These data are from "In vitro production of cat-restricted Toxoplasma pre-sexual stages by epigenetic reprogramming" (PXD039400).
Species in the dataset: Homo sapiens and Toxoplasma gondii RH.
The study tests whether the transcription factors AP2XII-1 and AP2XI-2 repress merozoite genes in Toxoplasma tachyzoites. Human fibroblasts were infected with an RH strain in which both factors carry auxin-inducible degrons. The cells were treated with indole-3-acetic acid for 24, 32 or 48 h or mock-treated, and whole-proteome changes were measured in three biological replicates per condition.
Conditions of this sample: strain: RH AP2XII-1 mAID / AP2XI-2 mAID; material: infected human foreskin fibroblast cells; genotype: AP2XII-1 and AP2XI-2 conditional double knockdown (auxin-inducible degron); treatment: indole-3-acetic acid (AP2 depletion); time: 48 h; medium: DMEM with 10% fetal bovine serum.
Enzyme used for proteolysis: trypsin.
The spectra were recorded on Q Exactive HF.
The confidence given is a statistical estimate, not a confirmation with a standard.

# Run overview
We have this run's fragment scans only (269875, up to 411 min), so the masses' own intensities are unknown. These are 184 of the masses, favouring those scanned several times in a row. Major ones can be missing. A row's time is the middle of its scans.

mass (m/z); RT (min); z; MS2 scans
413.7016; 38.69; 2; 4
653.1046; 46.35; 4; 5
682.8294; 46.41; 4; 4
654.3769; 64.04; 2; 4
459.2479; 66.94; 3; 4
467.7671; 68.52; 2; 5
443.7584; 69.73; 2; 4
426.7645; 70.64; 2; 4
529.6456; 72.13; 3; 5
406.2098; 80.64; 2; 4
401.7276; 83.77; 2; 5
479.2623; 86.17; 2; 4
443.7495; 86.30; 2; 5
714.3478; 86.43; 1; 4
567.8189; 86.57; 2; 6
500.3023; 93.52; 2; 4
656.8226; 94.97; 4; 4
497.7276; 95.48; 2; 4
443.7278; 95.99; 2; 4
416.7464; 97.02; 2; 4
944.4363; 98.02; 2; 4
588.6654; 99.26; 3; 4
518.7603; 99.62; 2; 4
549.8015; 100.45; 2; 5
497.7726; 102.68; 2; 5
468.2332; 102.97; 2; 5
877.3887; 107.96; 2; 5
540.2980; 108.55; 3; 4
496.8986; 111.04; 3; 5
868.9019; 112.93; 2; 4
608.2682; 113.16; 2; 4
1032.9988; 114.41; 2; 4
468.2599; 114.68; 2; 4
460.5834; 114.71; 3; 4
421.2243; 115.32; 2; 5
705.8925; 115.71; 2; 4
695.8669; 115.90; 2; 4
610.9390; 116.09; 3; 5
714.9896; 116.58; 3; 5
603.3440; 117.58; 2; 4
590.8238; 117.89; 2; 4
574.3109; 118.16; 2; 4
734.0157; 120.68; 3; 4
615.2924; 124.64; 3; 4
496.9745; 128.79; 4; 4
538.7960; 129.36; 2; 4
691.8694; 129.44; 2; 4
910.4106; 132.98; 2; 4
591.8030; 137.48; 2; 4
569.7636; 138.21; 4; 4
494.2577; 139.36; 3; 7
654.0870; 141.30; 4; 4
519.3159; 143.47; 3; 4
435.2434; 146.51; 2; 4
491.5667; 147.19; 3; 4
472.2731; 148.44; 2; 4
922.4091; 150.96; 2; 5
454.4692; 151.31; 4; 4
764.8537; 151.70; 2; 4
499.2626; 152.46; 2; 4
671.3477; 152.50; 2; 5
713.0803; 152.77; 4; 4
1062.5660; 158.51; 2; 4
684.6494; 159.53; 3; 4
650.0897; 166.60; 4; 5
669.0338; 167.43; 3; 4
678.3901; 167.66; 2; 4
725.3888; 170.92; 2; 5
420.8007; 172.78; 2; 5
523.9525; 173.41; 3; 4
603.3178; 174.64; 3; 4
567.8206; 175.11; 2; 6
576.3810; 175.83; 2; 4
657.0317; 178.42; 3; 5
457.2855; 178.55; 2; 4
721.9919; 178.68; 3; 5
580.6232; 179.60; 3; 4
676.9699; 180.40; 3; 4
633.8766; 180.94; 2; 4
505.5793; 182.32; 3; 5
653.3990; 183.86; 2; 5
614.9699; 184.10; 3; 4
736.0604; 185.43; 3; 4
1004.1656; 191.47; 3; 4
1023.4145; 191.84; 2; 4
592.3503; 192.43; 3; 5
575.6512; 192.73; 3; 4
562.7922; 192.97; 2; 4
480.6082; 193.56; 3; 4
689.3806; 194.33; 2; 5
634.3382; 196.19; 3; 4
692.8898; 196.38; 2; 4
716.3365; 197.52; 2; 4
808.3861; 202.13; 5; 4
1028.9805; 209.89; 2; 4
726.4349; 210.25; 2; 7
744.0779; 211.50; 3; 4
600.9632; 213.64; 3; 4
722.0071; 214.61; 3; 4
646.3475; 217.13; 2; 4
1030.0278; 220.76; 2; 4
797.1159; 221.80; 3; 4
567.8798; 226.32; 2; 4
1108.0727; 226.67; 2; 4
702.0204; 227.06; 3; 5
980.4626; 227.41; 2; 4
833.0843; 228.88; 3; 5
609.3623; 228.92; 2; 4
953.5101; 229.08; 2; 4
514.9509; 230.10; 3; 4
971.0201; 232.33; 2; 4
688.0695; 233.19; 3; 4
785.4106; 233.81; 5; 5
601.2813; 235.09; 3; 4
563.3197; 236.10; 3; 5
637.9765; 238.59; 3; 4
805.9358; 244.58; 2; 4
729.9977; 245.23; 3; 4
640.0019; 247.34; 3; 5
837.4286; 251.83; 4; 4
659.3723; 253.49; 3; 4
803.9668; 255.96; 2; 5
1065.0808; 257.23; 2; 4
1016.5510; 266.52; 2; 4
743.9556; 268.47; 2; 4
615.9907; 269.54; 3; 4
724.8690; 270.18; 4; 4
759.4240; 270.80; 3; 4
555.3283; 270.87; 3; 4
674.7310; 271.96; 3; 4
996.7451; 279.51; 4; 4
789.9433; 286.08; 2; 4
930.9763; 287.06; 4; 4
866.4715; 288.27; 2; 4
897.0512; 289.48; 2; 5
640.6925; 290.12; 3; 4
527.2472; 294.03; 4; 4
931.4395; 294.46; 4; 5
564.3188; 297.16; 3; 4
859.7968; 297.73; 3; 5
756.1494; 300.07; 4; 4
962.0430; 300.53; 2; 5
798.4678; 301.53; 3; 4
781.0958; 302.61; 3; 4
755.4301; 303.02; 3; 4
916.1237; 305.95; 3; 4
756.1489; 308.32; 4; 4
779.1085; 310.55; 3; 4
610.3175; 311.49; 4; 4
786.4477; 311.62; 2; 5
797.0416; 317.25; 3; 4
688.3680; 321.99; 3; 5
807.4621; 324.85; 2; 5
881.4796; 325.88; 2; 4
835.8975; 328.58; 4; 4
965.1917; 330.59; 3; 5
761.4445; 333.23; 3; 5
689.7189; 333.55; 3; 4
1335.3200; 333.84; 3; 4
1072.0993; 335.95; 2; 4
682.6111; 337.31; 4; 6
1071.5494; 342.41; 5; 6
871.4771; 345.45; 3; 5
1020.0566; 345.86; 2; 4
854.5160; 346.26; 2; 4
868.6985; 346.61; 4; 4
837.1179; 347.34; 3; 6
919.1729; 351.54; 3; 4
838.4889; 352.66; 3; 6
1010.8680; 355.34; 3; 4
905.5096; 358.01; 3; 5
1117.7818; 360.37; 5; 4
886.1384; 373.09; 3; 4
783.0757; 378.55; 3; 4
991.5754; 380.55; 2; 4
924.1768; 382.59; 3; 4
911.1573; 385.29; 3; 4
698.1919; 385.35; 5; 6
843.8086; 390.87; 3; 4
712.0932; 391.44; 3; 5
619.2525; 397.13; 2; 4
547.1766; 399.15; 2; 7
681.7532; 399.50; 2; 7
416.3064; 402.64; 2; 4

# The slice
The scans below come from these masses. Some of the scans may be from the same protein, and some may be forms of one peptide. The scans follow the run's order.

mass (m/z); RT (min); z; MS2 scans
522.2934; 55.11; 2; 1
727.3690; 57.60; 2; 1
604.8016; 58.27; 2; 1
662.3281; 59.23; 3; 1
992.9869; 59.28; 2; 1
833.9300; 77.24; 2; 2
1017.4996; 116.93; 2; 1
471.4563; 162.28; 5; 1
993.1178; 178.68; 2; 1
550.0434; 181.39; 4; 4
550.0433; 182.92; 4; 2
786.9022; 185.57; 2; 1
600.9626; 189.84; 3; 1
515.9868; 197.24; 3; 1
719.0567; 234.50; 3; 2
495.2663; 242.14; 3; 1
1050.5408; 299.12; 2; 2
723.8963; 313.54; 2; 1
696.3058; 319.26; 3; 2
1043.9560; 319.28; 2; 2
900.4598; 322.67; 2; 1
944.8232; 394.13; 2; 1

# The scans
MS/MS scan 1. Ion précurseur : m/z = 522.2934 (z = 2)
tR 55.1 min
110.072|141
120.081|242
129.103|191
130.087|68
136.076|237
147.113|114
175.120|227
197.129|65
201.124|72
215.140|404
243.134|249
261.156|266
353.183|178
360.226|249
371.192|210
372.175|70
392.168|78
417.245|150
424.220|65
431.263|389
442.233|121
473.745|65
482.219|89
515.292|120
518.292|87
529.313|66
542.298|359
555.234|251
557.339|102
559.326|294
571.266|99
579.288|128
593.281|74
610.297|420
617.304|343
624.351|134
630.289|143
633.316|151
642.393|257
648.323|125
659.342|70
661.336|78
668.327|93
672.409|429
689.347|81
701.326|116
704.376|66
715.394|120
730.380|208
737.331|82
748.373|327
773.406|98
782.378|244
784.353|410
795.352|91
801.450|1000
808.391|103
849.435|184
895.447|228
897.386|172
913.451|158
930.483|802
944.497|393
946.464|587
Proposed sequence: LEELQAVGGK (99%)
Assigned peaks:
ion	m/z
y8	801.450
y9	930.483
y7	672.409
a2	215.140
y5	431.263
y6-NH3	542.298
y6	559.326
y3	261.156
y4	360.226
b2	243.134
int ELQ	371.192
y1-H2O	129.103
int ELQ-H2O	353.183
int ELQA	442.233
y1	147.113
b3	372.175
y1-NH3	130.087

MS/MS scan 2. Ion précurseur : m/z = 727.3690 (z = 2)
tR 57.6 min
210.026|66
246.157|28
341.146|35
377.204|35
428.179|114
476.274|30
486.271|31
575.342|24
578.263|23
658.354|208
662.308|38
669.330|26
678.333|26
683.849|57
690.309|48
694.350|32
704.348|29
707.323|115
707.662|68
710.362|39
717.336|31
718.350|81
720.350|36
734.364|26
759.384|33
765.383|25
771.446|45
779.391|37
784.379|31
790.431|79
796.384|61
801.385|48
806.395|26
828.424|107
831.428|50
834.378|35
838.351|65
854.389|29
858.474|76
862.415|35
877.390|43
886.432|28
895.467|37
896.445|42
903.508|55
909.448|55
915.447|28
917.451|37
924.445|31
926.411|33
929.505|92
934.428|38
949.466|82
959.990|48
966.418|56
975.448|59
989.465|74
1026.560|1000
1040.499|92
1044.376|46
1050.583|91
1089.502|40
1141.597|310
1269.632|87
Proposed sequence: SPQDPASLPVTDAR (99%)
Assigned peaks:
ion	m/z
y10	1026.560
y11	1141.597
y6	658.354
b4	428.179
y9	929.505
y12	1269.632
y8	858.474
b8	796.384
y13(2+)	683.849
y7	771.446
int PQD	341.146
y2	246.157
b6-H2O	578.263

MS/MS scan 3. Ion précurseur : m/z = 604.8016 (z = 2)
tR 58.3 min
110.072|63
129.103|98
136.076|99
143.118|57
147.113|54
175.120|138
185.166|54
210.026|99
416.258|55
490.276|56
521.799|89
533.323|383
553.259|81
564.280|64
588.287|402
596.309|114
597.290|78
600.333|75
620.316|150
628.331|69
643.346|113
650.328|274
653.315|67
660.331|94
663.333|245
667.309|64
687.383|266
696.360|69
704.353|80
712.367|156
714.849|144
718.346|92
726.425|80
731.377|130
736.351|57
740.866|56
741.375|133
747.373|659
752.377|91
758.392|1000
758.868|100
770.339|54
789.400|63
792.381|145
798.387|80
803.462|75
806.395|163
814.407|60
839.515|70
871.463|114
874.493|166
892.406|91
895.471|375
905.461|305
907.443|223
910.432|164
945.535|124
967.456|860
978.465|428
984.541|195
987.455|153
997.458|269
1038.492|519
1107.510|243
Proposed sequence: GLAGYSEDLQR (99%)
Assigned peaks:
ion	m/z
y8	967.456
y6	747.373
y9	1038.492
y7	910.432
y1	175.120
Imm-Y	136.076
y5	660.331
a2	143.118
y3	416.258

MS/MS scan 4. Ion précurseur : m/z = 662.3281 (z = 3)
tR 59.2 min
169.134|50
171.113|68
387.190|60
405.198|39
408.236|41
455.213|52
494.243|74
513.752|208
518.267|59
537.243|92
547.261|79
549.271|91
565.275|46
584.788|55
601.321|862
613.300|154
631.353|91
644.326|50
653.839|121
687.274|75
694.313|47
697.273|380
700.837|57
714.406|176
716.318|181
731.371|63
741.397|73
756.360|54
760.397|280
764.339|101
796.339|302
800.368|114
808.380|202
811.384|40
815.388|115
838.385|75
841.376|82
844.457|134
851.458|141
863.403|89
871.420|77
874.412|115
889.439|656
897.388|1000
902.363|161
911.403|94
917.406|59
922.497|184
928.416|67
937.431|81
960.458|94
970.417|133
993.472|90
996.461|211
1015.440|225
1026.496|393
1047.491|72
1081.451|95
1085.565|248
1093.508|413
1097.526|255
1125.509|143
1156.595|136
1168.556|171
Proposed sequence: VAAQSQDEAYAHIPVEEK (99%)
Assigned peaks:
ion	m/z
y5	601.321
y9	1085.565
y14(2+)	808.380
y8	922.497
y6	714.406
y7	851.458
y10	1156.595
b17-NH3(2+)	911.403
y15-H2O(2+)	863.403
b2	171.113
y3-H2O	387.190
y12(2+)	700.837
y13-NH3(2+)	756.360
int PVEE	455.213
y3	405.198

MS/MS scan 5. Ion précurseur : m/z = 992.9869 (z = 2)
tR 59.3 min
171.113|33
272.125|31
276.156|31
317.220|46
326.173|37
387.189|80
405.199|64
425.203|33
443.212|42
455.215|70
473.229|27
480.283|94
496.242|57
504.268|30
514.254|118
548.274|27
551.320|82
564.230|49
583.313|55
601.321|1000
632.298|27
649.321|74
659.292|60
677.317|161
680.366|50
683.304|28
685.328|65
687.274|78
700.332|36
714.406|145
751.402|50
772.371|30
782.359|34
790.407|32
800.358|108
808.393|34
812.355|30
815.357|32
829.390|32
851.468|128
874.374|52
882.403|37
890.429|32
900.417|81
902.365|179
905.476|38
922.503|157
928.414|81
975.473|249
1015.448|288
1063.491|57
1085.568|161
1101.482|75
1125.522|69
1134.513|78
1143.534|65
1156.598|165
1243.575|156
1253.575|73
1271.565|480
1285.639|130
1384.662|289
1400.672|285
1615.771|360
Same neutral mass as scan 4, at another charge and at about the same time. Recurring here: scan 4's y3, y5, y6, y7, y8, y9, y10 and y14(2+).
Proposed sequence: VAAQSQDEAYAHIPVEEK (99%)
Assigned peaks:
ion	m/z
y5	601.321
b12	1271.565
y14	1615.771
b13	1384.662
y12	1400.672
y10	1156.598
y9	1085.568
y8	922.503
a12	1243.575
y6	714.406
y11	1285.639
y7	851.468
b9	900.417
y3-H2O	387.189
b11	1134.513
b12-H2O	1253.575
int PVEE	455.215
y3	405.199
y5-H2O	583.313
y8-NH3	905.476
int PVE	326.173
b9-H2O	882.403
b7	700.332
y14(2+)	808.393
b2	171.113
y2	276.156
y4	504.268
b8-NH3	812.355
b7-NH3	683.304

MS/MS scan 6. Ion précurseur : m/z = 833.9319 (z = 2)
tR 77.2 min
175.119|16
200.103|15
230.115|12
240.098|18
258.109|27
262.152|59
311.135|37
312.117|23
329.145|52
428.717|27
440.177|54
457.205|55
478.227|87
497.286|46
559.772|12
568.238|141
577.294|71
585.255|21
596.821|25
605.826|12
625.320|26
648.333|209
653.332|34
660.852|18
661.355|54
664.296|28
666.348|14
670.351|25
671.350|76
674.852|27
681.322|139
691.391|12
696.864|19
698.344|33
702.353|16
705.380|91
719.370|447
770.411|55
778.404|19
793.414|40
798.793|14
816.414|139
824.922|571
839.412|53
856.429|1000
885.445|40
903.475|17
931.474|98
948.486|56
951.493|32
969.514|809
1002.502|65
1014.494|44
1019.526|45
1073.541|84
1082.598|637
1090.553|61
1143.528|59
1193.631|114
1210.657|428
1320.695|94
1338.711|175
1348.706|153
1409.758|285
Proposed sequence: QEAQQLLHAAVSESR (99%)
Assigned peaks:
ion	m/z
y8	856.429
y9	969.514
y10	1082.598
p-H2O(2+)	824.922
y7	719.370
y11	1210.657
y13	1409.758
y6	648.333
y12	1338.711
b5-NH3	568.238
b6-NH3	681.322
y11-NH3	1193.631
b8-NH3	931.474
y12-H2O	1320.695
y13(2+)	705.380
y4	478.227
b10-NH3	1073.541
y5	577.294
b9-NH3	1002.502
y2	262.152
b8	948.486
b4	457.205
y12-NH3(2+)	661.355
b4-NH3	440.177
b3	329.145
b9	1019.526
b7-H2O	793.414
b3-H2O	311.135
b6	698.344
y9-H2O	951.493
y8(2+)	428.717
b2	258.109
y11-H2O(2+)	596.821
a6	670.351
b3-NH3	312.117
y13-NH3(2+)	696.864
b2-H2O	240.098
y12-H2O(2+)	660.852
y1	175.119
int AQ	200.103
a2	230.115
y11(2+)	605.826
Looks chimeric with: EPGRPTPTYHLVPNTSQSQVEEDVSSPPQR [z=4] - y4 497.286, y6 671.350, y8 885.445, y9 1014.494, y10 1143.528, b12 1348.706

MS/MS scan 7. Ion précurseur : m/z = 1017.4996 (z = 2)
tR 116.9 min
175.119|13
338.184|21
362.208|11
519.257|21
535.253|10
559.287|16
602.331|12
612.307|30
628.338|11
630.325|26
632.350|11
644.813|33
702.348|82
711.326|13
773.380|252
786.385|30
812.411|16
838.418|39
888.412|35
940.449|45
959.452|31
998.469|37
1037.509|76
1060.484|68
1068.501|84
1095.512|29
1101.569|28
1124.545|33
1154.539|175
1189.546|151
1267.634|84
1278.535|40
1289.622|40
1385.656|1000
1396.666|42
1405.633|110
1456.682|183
Proposed sequence: ATLGSFAPVETADAPSVEDR with an M+1 precursor (99%)
Assigned peaks:
ion	m/z
y13	1385.656
y7	773.380
y14	1456.682
y11	1189.546
y6	702.348
y10	1060.484
y8	888.412
y12(2+)	644.813
y9	959.452
b7-H2O	630.325
b6-H2O	559.287
y1	175.119

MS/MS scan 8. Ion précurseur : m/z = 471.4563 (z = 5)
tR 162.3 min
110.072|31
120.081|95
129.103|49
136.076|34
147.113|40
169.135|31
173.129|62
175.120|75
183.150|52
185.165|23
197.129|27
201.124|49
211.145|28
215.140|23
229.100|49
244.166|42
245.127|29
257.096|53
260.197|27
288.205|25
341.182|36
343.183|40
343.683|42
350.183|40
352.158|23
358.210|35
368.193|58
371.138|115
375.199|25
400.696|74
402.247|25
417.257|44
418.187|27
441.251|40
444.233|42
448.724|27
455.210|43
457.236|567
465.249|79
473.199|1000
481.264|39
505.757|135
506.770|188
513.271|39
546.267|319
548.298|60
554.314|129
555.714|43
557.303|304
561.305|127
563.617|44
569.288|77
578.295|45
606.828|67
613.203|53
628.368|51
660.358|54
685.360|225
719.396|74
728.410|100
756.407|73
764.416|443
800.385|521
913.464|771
Proposed sequence: QSGLPPHVDPIVTVLDMHNKR (99%)
Assigned peaks:
ion	m/z
y7	913.464
y7(2+)	457.236
y6	800.385
int PPHVD	546.267
y9(2+)	557.303
y5	685.360
y8(2+)	506.770
b10-H2O(2+)	505.757
y4	554.314
b5-H2O	465.249
y1	175.120
y6(2+)	400.696
y10(2+)	606.828
int VT-CO	173.129
y9-H2O(2+)	548.298
b4-H2O	368.193
int LP-CO	183.150
int VT	201.124
y3	417.257
y5(2+)	343.183
b7-H2O(2+)	350.183
y13(3+)	513.271
Imm-H	110.072
a3	245.127
int LP	211.145
y7-NH3(2+)	448.724

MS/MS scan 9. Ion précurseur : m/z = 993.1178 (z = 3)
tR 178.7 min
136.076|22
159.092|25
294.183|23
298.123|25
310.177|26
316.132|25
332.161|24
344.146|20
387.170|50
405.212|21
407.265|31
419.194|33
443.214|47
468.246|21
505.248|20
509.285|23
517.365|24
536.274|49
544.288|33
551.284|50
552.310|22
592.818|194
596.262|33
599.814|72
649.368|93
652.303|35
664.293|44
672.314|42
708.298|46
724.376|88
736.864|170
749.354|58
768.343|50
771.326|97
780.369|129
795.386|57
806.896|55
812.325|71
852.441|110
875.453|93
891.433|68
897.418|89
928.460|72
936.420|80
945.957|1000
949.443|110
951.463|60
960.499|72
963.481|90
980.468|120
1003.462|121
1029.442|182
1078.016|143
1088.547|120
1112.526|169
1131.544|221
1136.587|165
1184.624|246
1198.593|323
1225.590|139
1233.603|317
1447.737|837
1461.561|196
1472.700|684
Proposed sequence: AAPSMAMYFDPYASPGADDC(cam)RPISASVK with an M+2 precursor (60%); else another sequence or form (40%)
Assigned peaks:
ion	m/z
y18(2+)	945.957
y14	1472.700
y14(2+)	736.864
y15(2+)	780.369
y19(2+)	1003.462
y17(2+)	897.418
y16-H2O(2+)	806.896
int APSM	387.170
int PSM-H2O	298.123
int PSM	316.132
int PYA	332.161
y9(2+)	509.285
Imm-Y	136.076

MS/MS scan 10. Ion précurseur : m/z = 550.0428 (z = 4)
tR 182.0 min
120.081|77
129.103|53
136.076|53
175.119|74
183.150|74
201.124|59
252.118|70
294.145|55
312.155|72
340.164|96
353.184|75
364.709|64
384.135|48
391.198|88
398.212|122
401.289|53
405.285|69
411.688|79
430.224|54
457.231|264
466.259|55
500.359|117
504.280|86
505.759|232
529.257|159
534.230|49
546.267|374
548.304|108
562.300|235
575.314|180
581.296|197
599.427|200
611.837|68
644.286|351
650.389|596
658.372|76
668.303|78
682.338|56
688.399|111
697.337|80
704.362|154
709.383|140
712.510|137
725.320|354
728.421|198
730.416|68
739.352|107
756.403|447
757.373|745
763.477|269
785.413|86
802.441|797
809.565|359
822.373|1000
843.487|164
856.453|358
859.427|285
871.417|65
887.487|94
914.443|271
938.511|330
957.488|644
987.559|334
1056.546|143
Against scan 8, the neutral mass is about 156.10 Da lighter. Shifted by that mass: scan 8's y4 to 398.212 (y3 here), y5 to 529.257 (y4 here), y6 to 644.286 (y5 here), y7 to 757.373 (y6 here).
Proposed sequence: QSGLPPHVDPIVTVLDMHNK (90%)
Assigned peaks:
ion	m/z
y6	757.373
y8	957.488
int PPHVD	546.267
y5	644.286
b9-NH3	914.443
b9-H2O(2+)	457.231
b6-H2O	562.300
b10-H2O(2+)	505.759
y4	529.257
y9	1056.546
y3	398.212
y6-H2O	739.352
int VDP	312.155
b12-H2O(2+)	611.837
y1-H2O	129.103
int DMH	384.135

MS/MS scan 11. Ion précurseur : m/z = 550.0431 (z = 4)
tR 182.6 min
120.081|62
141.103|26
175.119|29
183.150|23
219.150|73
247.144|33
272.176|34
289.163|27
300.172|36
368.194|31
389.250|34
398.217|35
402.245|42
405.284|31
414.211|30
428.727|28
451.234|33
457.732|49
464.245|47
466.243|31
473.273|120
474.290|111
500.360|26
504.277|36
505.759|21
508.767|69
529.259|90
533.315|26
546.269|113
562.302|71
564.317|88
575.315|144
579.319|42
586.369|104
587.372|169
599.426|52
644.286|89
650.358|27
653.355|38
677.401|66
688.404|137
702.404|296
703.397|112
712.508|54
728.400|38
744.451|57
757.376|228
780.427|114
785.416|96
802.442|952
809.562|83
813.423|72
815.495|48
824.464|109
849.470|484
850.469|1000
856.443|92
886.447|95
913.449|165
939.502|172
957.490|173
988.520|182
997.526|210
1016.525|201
Same precursor as scan 10. Recurring here: scan 10's y3, y4, y5, y6 and y8.
Proposed sequence: QSGLPPHVDPIVTVLDMHNK (90%)
Assigned peaks:
ion	m/z
y6	757.376
y8	957.490
b9-H2O	913.449
y7	856.443
y4	529.259
y5	644.286
b6-H2O	562.302
b9-NH3(2+)	457.732
y3	398.217
b9(2+)	466.243
b4-H2O	368.194
y7(2+)	428.727
b10-H2O(2+)	505.759

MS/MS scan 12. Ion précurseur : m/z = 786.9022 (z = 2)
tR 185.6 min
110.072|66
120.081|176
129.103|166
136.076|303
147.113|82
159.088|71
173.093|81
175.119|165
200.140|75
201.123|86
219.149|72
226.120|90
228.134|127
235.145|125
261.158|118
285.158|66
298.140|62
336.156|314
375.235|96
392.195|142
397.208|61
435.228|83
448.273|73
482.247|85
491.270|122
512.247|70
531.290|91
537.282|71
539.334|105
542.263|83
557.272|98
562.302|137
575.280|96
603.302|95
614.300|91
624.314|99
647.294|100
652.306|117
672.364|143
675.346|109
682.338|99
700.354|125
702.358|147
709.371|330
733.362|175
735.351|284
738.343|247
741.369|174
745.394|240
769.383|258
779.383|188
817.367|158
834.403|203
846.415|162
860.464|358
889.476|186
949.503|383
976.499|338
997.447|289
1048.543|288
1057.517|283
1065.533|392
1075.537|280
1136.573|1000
Proposed sequence: TAYVADGALFAVMNK with an M+2 precursor (99%)
Assigned peaks:
ion	m/z
y11	1136.573
y10	1065.533
y6	709.371
b3	336.156
Imm-Y	136.076
Imm-F	120.081
y1-H2O	129.103
y3	392.195
y5	562.302
y4	491.270
y2	261.158
b4	435.228
y1	147.113
b2	173.093

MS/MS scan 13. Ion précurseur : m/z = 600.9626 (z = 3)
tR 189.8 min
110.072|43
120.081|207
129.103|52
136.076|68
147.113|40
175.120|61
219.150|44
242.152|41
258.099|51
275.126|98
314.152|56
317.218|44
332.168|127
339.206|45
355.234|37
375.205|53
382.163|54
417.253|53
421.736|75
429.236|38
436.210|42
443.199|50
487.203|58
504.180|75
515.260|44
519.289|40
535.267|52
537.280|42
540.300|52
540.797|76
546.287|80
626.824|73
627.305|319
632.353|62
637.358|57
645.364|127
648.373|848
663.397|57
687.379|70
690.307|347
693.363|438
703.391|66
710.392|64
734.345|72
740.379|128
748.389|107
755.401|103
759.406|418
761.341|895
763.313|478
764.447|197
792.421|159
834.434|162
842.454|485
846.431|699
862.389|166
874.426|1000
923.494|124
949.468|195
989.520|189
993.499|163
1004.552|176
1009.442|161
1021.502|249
Proposed sequence: HHPDFEVFVFDVGQK (99%)
Assigned peaks:
ion	m/z
b6	763.313
y6	693.363
Imm-F	120.081
b7	862.389
b8	1009.442
y7	792.421
b2	275.126
y5	546.287
b4	487.203
b6(2+)	382.163
y1-H2O	129.103
Imm-H	110.072
y1	147.113
Looks chimeric with: FRC(cam)PEALFQPSFLGK [z=3] - y3 317.218, y6 648.373, b5 690.307, b6 761.341, b7 874.426, y8 923.494

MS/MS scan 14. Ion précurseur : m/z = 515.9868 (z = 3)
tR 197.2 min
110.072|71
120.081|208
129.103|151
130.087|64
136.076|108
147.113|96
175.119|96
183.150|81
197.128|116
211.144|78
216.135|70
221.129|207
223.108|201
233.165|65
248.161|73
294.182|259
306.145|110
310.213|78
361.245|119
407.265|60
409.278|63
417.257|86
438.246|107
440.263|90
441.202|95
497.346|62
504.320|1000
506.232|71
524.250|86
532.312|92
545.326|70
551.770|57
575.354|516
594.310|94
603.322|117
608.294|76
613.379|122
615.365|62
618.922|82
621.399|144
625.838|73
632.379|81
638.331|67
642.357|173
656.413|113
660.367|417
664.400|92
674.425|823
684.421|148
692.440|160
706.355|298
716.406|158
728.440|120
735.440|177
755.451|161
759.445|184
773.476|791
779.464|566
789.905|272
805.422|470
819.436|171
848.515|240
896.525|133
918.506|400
Proposed sequence: TFSKPVIVVAPLFK (99%)
Assigned peaks:
ion	m/z
y4	504.320
y6	674.425
p(2+)	773.476
y5	575.354
b6	660.367
y2	294.182
Imm-F	120.081
a2	221.129
b6-H2O	642.357
b7-H2O	755.451
y1-H2O	129.103
y1	147.113
a6	632.379
int PVI	310.213
y1-NH3	130.087
y3	407.265
Looks chimeric with: SYSPSQISAFILTK [z=3] - y2 248.161, y3 361.245, y5 621.399, y6 692.440, y7 779.464

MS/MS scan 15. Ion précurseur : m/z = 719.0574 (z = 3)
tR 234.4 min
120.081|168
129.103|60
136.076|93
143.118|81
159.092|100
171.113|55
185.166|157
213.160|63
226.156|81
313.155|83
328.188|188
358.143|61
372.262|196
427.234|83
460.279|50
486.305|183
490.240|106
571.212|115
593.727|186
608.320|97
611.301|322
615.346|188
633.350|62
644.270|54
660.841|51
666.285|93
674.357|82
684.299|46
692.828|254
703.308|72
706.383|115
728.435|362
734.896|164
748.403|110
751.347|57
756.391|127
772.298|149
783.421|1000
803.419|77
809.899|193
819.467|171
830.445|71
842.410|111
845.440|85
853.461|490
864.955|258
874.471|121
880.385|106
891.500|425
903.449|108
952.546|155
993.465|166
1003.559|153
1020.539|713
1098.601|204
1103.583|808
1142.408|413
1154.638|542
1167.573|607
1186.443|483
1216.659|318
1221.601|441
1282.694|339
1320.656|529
Proposed sequence: LVDVYPWQTTHELIDVVK (99%)
Assigned peaks:
ion	m/z
y13(2+)	783.421
y10	1154.638
y11	1282.694
y14(2+)	864.955
b3	328.188
y12(2+)	734.896
a2	185.166
y8	952.546
Imm-W	159.092
Imm-Y	136.076
b2	213.160
y11-NH3(2+)	633.350
y1-H2O	129.103
y4	460.279

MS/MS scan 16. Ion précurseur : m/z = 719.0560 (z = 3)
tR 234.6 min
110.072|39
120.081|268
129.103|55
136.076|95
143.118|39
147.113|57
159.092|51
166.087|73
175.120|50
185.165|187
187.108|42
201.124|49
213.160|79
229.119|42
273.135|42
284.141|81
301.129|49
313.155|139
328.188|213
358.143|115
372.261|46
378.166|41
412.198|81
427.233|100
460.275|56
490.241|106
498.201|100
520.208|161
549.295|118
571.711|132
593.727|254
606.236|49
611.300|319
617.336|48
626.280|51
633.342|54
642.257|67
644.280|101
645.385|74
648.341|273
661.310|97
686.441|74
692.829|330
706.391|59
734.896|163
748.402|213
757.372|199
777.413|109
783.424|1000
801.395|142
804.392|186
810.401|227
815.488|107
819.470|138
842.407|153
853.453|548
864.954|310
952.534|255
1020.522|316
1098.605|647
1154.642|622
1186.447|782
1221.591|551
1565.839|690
Same precursor as scan 15 and at about the same time. The peaks in common include scan 15's b2, b3, y4, y10, y12(2+), y13(2+) and y14(2+).
Proposed sequence: LVDVYPWQTTHELIDVVK (99%)
Assigned peaks:
ion	m/z
y13(2+)	783.424
y13	1565.839
y10	1154.642
y14(2+)	864.954
y16(3+)	648.341
b3	328.188
a2	185.165
y12(2+)	734.896
y7	815.488
Imm-Y	136.076
int PWQ	412.198
b2	213.160
y6	686.441
y1	147.113
y4	460.275
y1-H2O	129.103
y11-NH3(2+)	633.342
Imm-W	159.092
int DVY	378.166
Imm-H	110.072

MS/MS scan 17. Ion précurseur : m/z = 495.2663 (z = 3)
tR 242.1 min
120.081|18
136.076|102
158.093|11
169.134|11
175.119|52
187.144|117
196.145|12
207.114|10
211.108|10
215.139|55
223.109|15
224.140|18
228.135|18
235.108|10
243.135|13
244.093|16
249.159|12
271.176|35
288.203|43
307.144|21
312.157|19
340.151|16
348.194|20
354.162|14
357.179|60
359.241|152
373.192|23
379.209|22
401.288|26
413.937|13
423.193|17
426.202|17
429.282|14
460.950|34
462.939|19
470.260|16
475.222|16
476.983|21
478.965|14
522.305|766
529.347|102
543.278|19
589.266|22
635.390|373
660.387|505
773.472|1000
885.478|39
Proposed sequence: LNELESYLYALR (99%)
Assigned peaks:
ion	m/z
y4	522.305
y5	635.390
y3	359.241
Imm-Y	136.076
b3	357.179
int EL-CO	215.139
y1	175.119
y2	288.203
y7	885.478
y2-NH3	271.176
int LYA	348.194
b2	228.135
int NE	244.093
b4	470.260
b3-NH3	340.151
int EL	243.135
y1-NH3	158.093
int YA	235.108
int YA-CO	207.114
b2-NH3	211.108

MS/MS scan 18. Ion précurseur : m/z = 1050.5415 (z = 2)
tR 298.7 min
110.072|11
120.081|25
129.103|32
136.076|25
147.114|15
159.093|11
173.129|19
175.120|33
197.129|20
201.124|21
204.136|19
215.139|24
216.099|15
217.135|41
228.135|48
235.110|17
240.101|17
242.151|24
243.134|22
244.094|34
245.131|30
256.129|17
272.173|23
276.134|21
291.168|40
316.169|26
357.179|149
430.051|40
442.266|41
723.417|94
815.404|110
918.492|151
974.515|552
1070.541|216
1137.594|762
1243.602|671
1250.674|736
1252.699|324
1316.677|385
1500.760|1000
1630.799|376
Proposed sequence: LNELESYLYALRDDISGK with an M+1 precursor (99%)
Assigned peaks:
ion	m/z
y13	1500.760
y10	1137.594
y11	1250.674
y9	974.515
b3	357.179
y14(2+)	815.404
b2	228.135
y3	291.168
int NE	244.094
y1-H2O	129.103
Imm-Y	136.076
int EL-CO	215.139
int EL	243.134
int IS	201.124
int IS-CO	173.129
y2	204.136
int YA	235.110
y1	147.114
int NE-CO	216.099

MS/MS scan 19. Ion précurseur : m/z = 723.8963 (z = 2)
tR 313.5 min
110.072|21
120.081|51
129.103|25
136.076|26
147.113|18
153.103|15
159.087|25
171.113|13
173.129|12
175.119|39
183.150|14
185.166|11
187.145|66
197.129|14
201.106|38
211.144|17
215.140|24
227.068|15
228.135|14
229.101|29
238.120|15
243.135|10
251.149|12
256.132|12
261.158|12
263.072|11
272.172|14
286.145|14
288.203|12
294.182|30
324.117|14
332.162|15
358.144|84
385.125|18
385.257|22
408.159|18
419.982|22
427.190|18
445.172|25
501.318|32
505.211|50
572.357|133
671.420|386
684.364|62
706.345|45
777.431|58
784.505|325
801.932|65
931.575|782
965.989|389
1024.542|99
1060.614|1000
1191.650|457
Proposed sequence: ASPMEFLVANVLR (99%)
Assigned peaks:
ion	m/z
y9	1060.614
y8	931.575
y10	1191.650
y6	671.420
y7	784.505
y5	572.357
int PME	358.144
Imm-F	120.081
int PMEF	505.211
y1	175.119
int PM-CO	201.106
y4	501.318
int PM	229.101
int MEF	408.159
b3-H2O	238.120
a3	228.135
int VA	171.113
int FL	261.158
b3	256.132
y2	288.203

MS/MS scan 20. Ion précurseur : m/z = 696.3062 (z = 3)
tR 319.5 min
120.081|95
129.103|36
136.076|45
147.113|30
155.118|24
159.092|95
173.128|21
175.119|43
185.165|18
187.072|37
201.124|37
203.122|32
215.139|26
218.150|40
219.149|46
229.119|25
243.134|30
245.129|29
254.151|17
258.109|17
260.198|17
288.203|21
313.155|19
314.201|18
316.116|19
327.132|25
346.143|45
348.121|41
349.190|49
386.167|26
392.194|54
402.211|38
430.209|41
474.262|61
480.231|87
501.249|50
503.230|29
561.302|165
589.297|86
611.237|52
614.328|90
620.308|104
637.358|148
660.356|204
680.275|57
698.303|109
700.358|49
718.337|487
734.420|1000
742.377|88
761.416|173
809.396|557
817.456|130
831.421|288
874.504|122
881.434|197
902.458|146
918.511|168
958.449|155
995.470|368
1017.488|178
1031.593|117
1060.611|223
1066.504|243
Proposed sequence: VMDMANETEAWLSEMMAK (90%)
Assigned peaks:
ion	m/z
y7	809.396
y8	995.470
y9	1066.504
Imm-W	159.092
y4	480.231
y3	349.190
b3	346.143
int SEM	348.121
y2	218.150
y2-NH3	201.124
y1-H2O	129.103
a2	203.122
y1	147.113

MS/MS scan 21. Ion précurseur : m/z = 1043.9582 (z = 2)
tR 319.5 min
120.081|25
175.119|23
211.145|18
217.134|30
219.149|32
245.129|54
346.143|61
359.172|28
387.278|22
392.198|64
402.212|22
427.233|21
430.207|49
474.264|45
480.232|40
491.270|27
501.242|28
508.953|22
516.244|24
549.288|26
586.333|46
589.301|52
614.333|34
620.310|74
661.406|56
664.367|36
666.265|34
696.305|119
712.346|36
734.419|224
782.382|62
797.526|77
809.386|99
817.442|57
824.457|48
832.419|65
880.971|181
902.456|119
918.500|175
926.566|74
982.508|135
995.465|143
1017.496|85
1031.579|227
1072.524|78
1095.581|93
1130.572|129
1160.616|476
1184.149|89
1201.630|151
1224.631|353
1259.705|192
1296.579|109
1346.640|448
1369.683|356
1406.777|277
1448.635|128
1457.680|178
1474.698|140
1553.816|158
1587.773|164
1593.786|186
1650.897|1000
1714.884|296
Same neutral mass as scan 20, at another charge and at about the same time. Shared peaks include scan 20's b3, y4, y7 and y8.
Proposed sequence: VMDMANETEAWLSEMMAK (90%)
Assigned peaks:
ion	m/z
y8	995.465
y6	696.305
y11	1296.579
y7	809.386
b3	346.143
y4	480.232

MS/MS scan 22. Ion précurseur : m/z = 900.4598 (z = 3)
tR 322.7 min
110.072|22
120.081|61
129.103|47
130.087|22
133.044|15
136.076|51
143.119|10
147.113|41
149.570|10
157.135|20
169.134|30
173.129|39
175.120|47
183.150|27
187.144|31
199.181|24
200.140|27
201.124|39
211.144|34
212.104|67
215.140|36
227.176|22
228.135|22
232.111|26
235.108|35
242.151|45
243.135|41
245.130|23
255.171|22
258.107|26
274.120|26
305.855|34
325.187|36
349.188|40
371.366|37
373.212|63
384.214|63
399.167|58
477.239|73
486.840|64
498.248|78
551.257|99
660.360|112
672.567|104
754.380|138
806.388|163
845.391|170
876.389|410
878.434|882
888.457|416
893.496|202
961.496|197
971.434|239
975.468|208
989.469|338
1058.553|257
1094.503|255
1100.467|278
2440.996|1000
Proposed sequence: unknown

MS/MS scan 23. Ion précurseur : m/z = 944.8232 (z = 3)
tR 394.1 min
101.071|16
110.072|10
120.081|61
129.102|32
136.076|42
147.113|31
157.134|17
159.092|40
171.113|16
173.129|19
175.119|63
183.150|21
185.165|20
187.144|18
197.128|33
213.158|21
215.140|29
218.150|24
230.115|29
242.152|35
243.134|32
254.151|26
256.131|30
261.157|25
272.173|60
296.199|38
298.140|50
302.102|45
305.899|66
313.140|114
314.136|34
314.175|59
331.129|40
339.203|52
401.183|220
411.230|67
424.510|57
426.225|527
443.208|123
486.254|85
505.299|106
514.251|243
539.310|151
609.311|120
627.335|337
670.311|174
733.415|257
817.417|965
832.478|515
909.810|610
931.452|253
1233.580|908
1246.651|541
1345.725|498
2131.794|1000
Proposed sequence: AEIEALLESSQQWVDDALVDISTVAK with an M+2 precursor (90%)
Assigned peaks:
ion	m/z
y12	1246.651
y8	832.478
y13	1345.725
b6	627.335
y7	733.415
b5	514.251
int WVD	401.183
y5	505.299
a5	486.254
b3	314.175
Imm-W	159.092
y1-H2O	129.102
y1	147.113
y2	218.150
Imm-Q	101.071

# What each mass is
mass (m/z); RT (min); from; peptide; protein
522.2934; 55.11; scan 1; LEELQAVGGK; DnaK family protein (A0A7J6JTV8)
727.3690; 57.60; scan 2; SPQDPASLPVTDAR; Translation initiation factor eIF2B subunit beta (A0A7J6JX66)
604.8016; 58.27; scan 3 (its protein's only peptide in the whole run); GLAGYSEDLQR; Zinc finger protein (V4Z7N5) (rests on one peptide)
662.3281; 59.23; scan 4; VAAQSQDEAYAHIPVEEK; DnaK family protein (A0A7J6JTV8)
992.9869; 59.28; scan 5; VAAQSQDEAYAHIPVEEK; DnaK family protein (A0A7J6JTV8)
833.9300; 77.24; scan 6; QEAQQLLHAAVSESR; DnaK family protein (A0A7J6JTV8)
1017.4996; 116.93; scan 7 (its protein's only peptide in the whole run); ATLGSFAPVETADAPSVEDR with an M+1 precursor; Zinc finger protein (V4Z7N5) (rests on one peptide)
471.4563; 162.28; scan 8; QSGLPPHVDPIVTVLDMHNKR; DnaK family protein (A0A7J6JTV8)
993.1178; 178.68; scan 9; AAPSMAMYFDPYASPGADDC(cam)RPISASVK with an M+2 precursor (uncertain); Translation initiation factor eIF2B subunit beta (A0A7J6JX66), if the peptide is right
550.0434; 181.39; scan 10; QSGLPPHVDPIVTVLDMHNK; DnaK family protein (A0A7J6JTV8)
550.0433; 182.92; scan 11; QSGLPPHVDPIVTVLDMHNK; DnaK family protein (A0A7J6JTV8)
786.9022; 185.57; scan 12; TAYVADGALFAVMNK with an M+2 precursor; Translation initiation factor eIF2B subunit beta (A0A7J6JX66)
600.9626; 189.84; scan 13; HHPDFEVFVFDVGQK; CTBS
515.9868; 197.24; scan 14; TFSKPVIVVAPLFK; Translation initiation factor eIF2B subunit beta (A0A7J6JX66)
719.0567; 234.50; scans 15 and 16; LVDVYPWQTTHELIDVVK; Translation initiation factor eIF2B subunit beta (A0A7J6JX66)
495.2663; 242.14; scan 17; LNELESYLYALR; DnaK family protein (A0A7J6JTV8)
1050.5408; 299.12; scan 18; LNELESYLYALRDDISGK with an M+1 precursor; DnaK family protein (A0A7J6JTV8)
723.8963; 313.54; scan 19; ASPMEFLVANVLR; Translation initiation factor eIF2B subunit beta (A0A7J6JX66)
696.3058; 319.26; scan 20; VMDMANETEAWLSEMMAK; DnaK family protein (A0A7J6JTV8)
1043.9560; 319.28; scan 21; VMDMANETEAWLSEMMAK; DnaK family protein (A0A7J6JTV8)
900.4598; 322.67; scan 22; not assigned; -
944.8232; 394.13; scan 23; AEIEALLESSQQWVDDALVDISTVAK with an M+2 precursor; DnaK family protein (A0A7J6JTV8)

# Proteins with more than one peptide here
- Scans 1, 4, 5, 6, 8, 10, 11, 17, 18, 20, 21 and 23: 9 peptides of DnaK family protein (TGRH88_058250, A0A7J6JTV8, Toxoplasma gondii). These scans cover residues 604-621, 632-657, 664-673, 685-717 and 720-758 of its 818 residues.
- Scans 2, 12, 14, 15, 16 and 19: 5 peptides of Translation initiation factor eIF2B subunit beta (TGRH88_052190, A0A7J6JX66, Toxoplasma gondii). These scans cover residues 9-22, 283-300, 309-321, 585-599 and 631-644 of its 724 residues. Scan 9 may belong here too.
- Scans 3 and 7: 2 peptides of Zinc finger protein (TGVEG_220570, V4Z7N5, Toxoplasma gondii). These scans cover residues 125-135 and 397-416 of its 700 residues.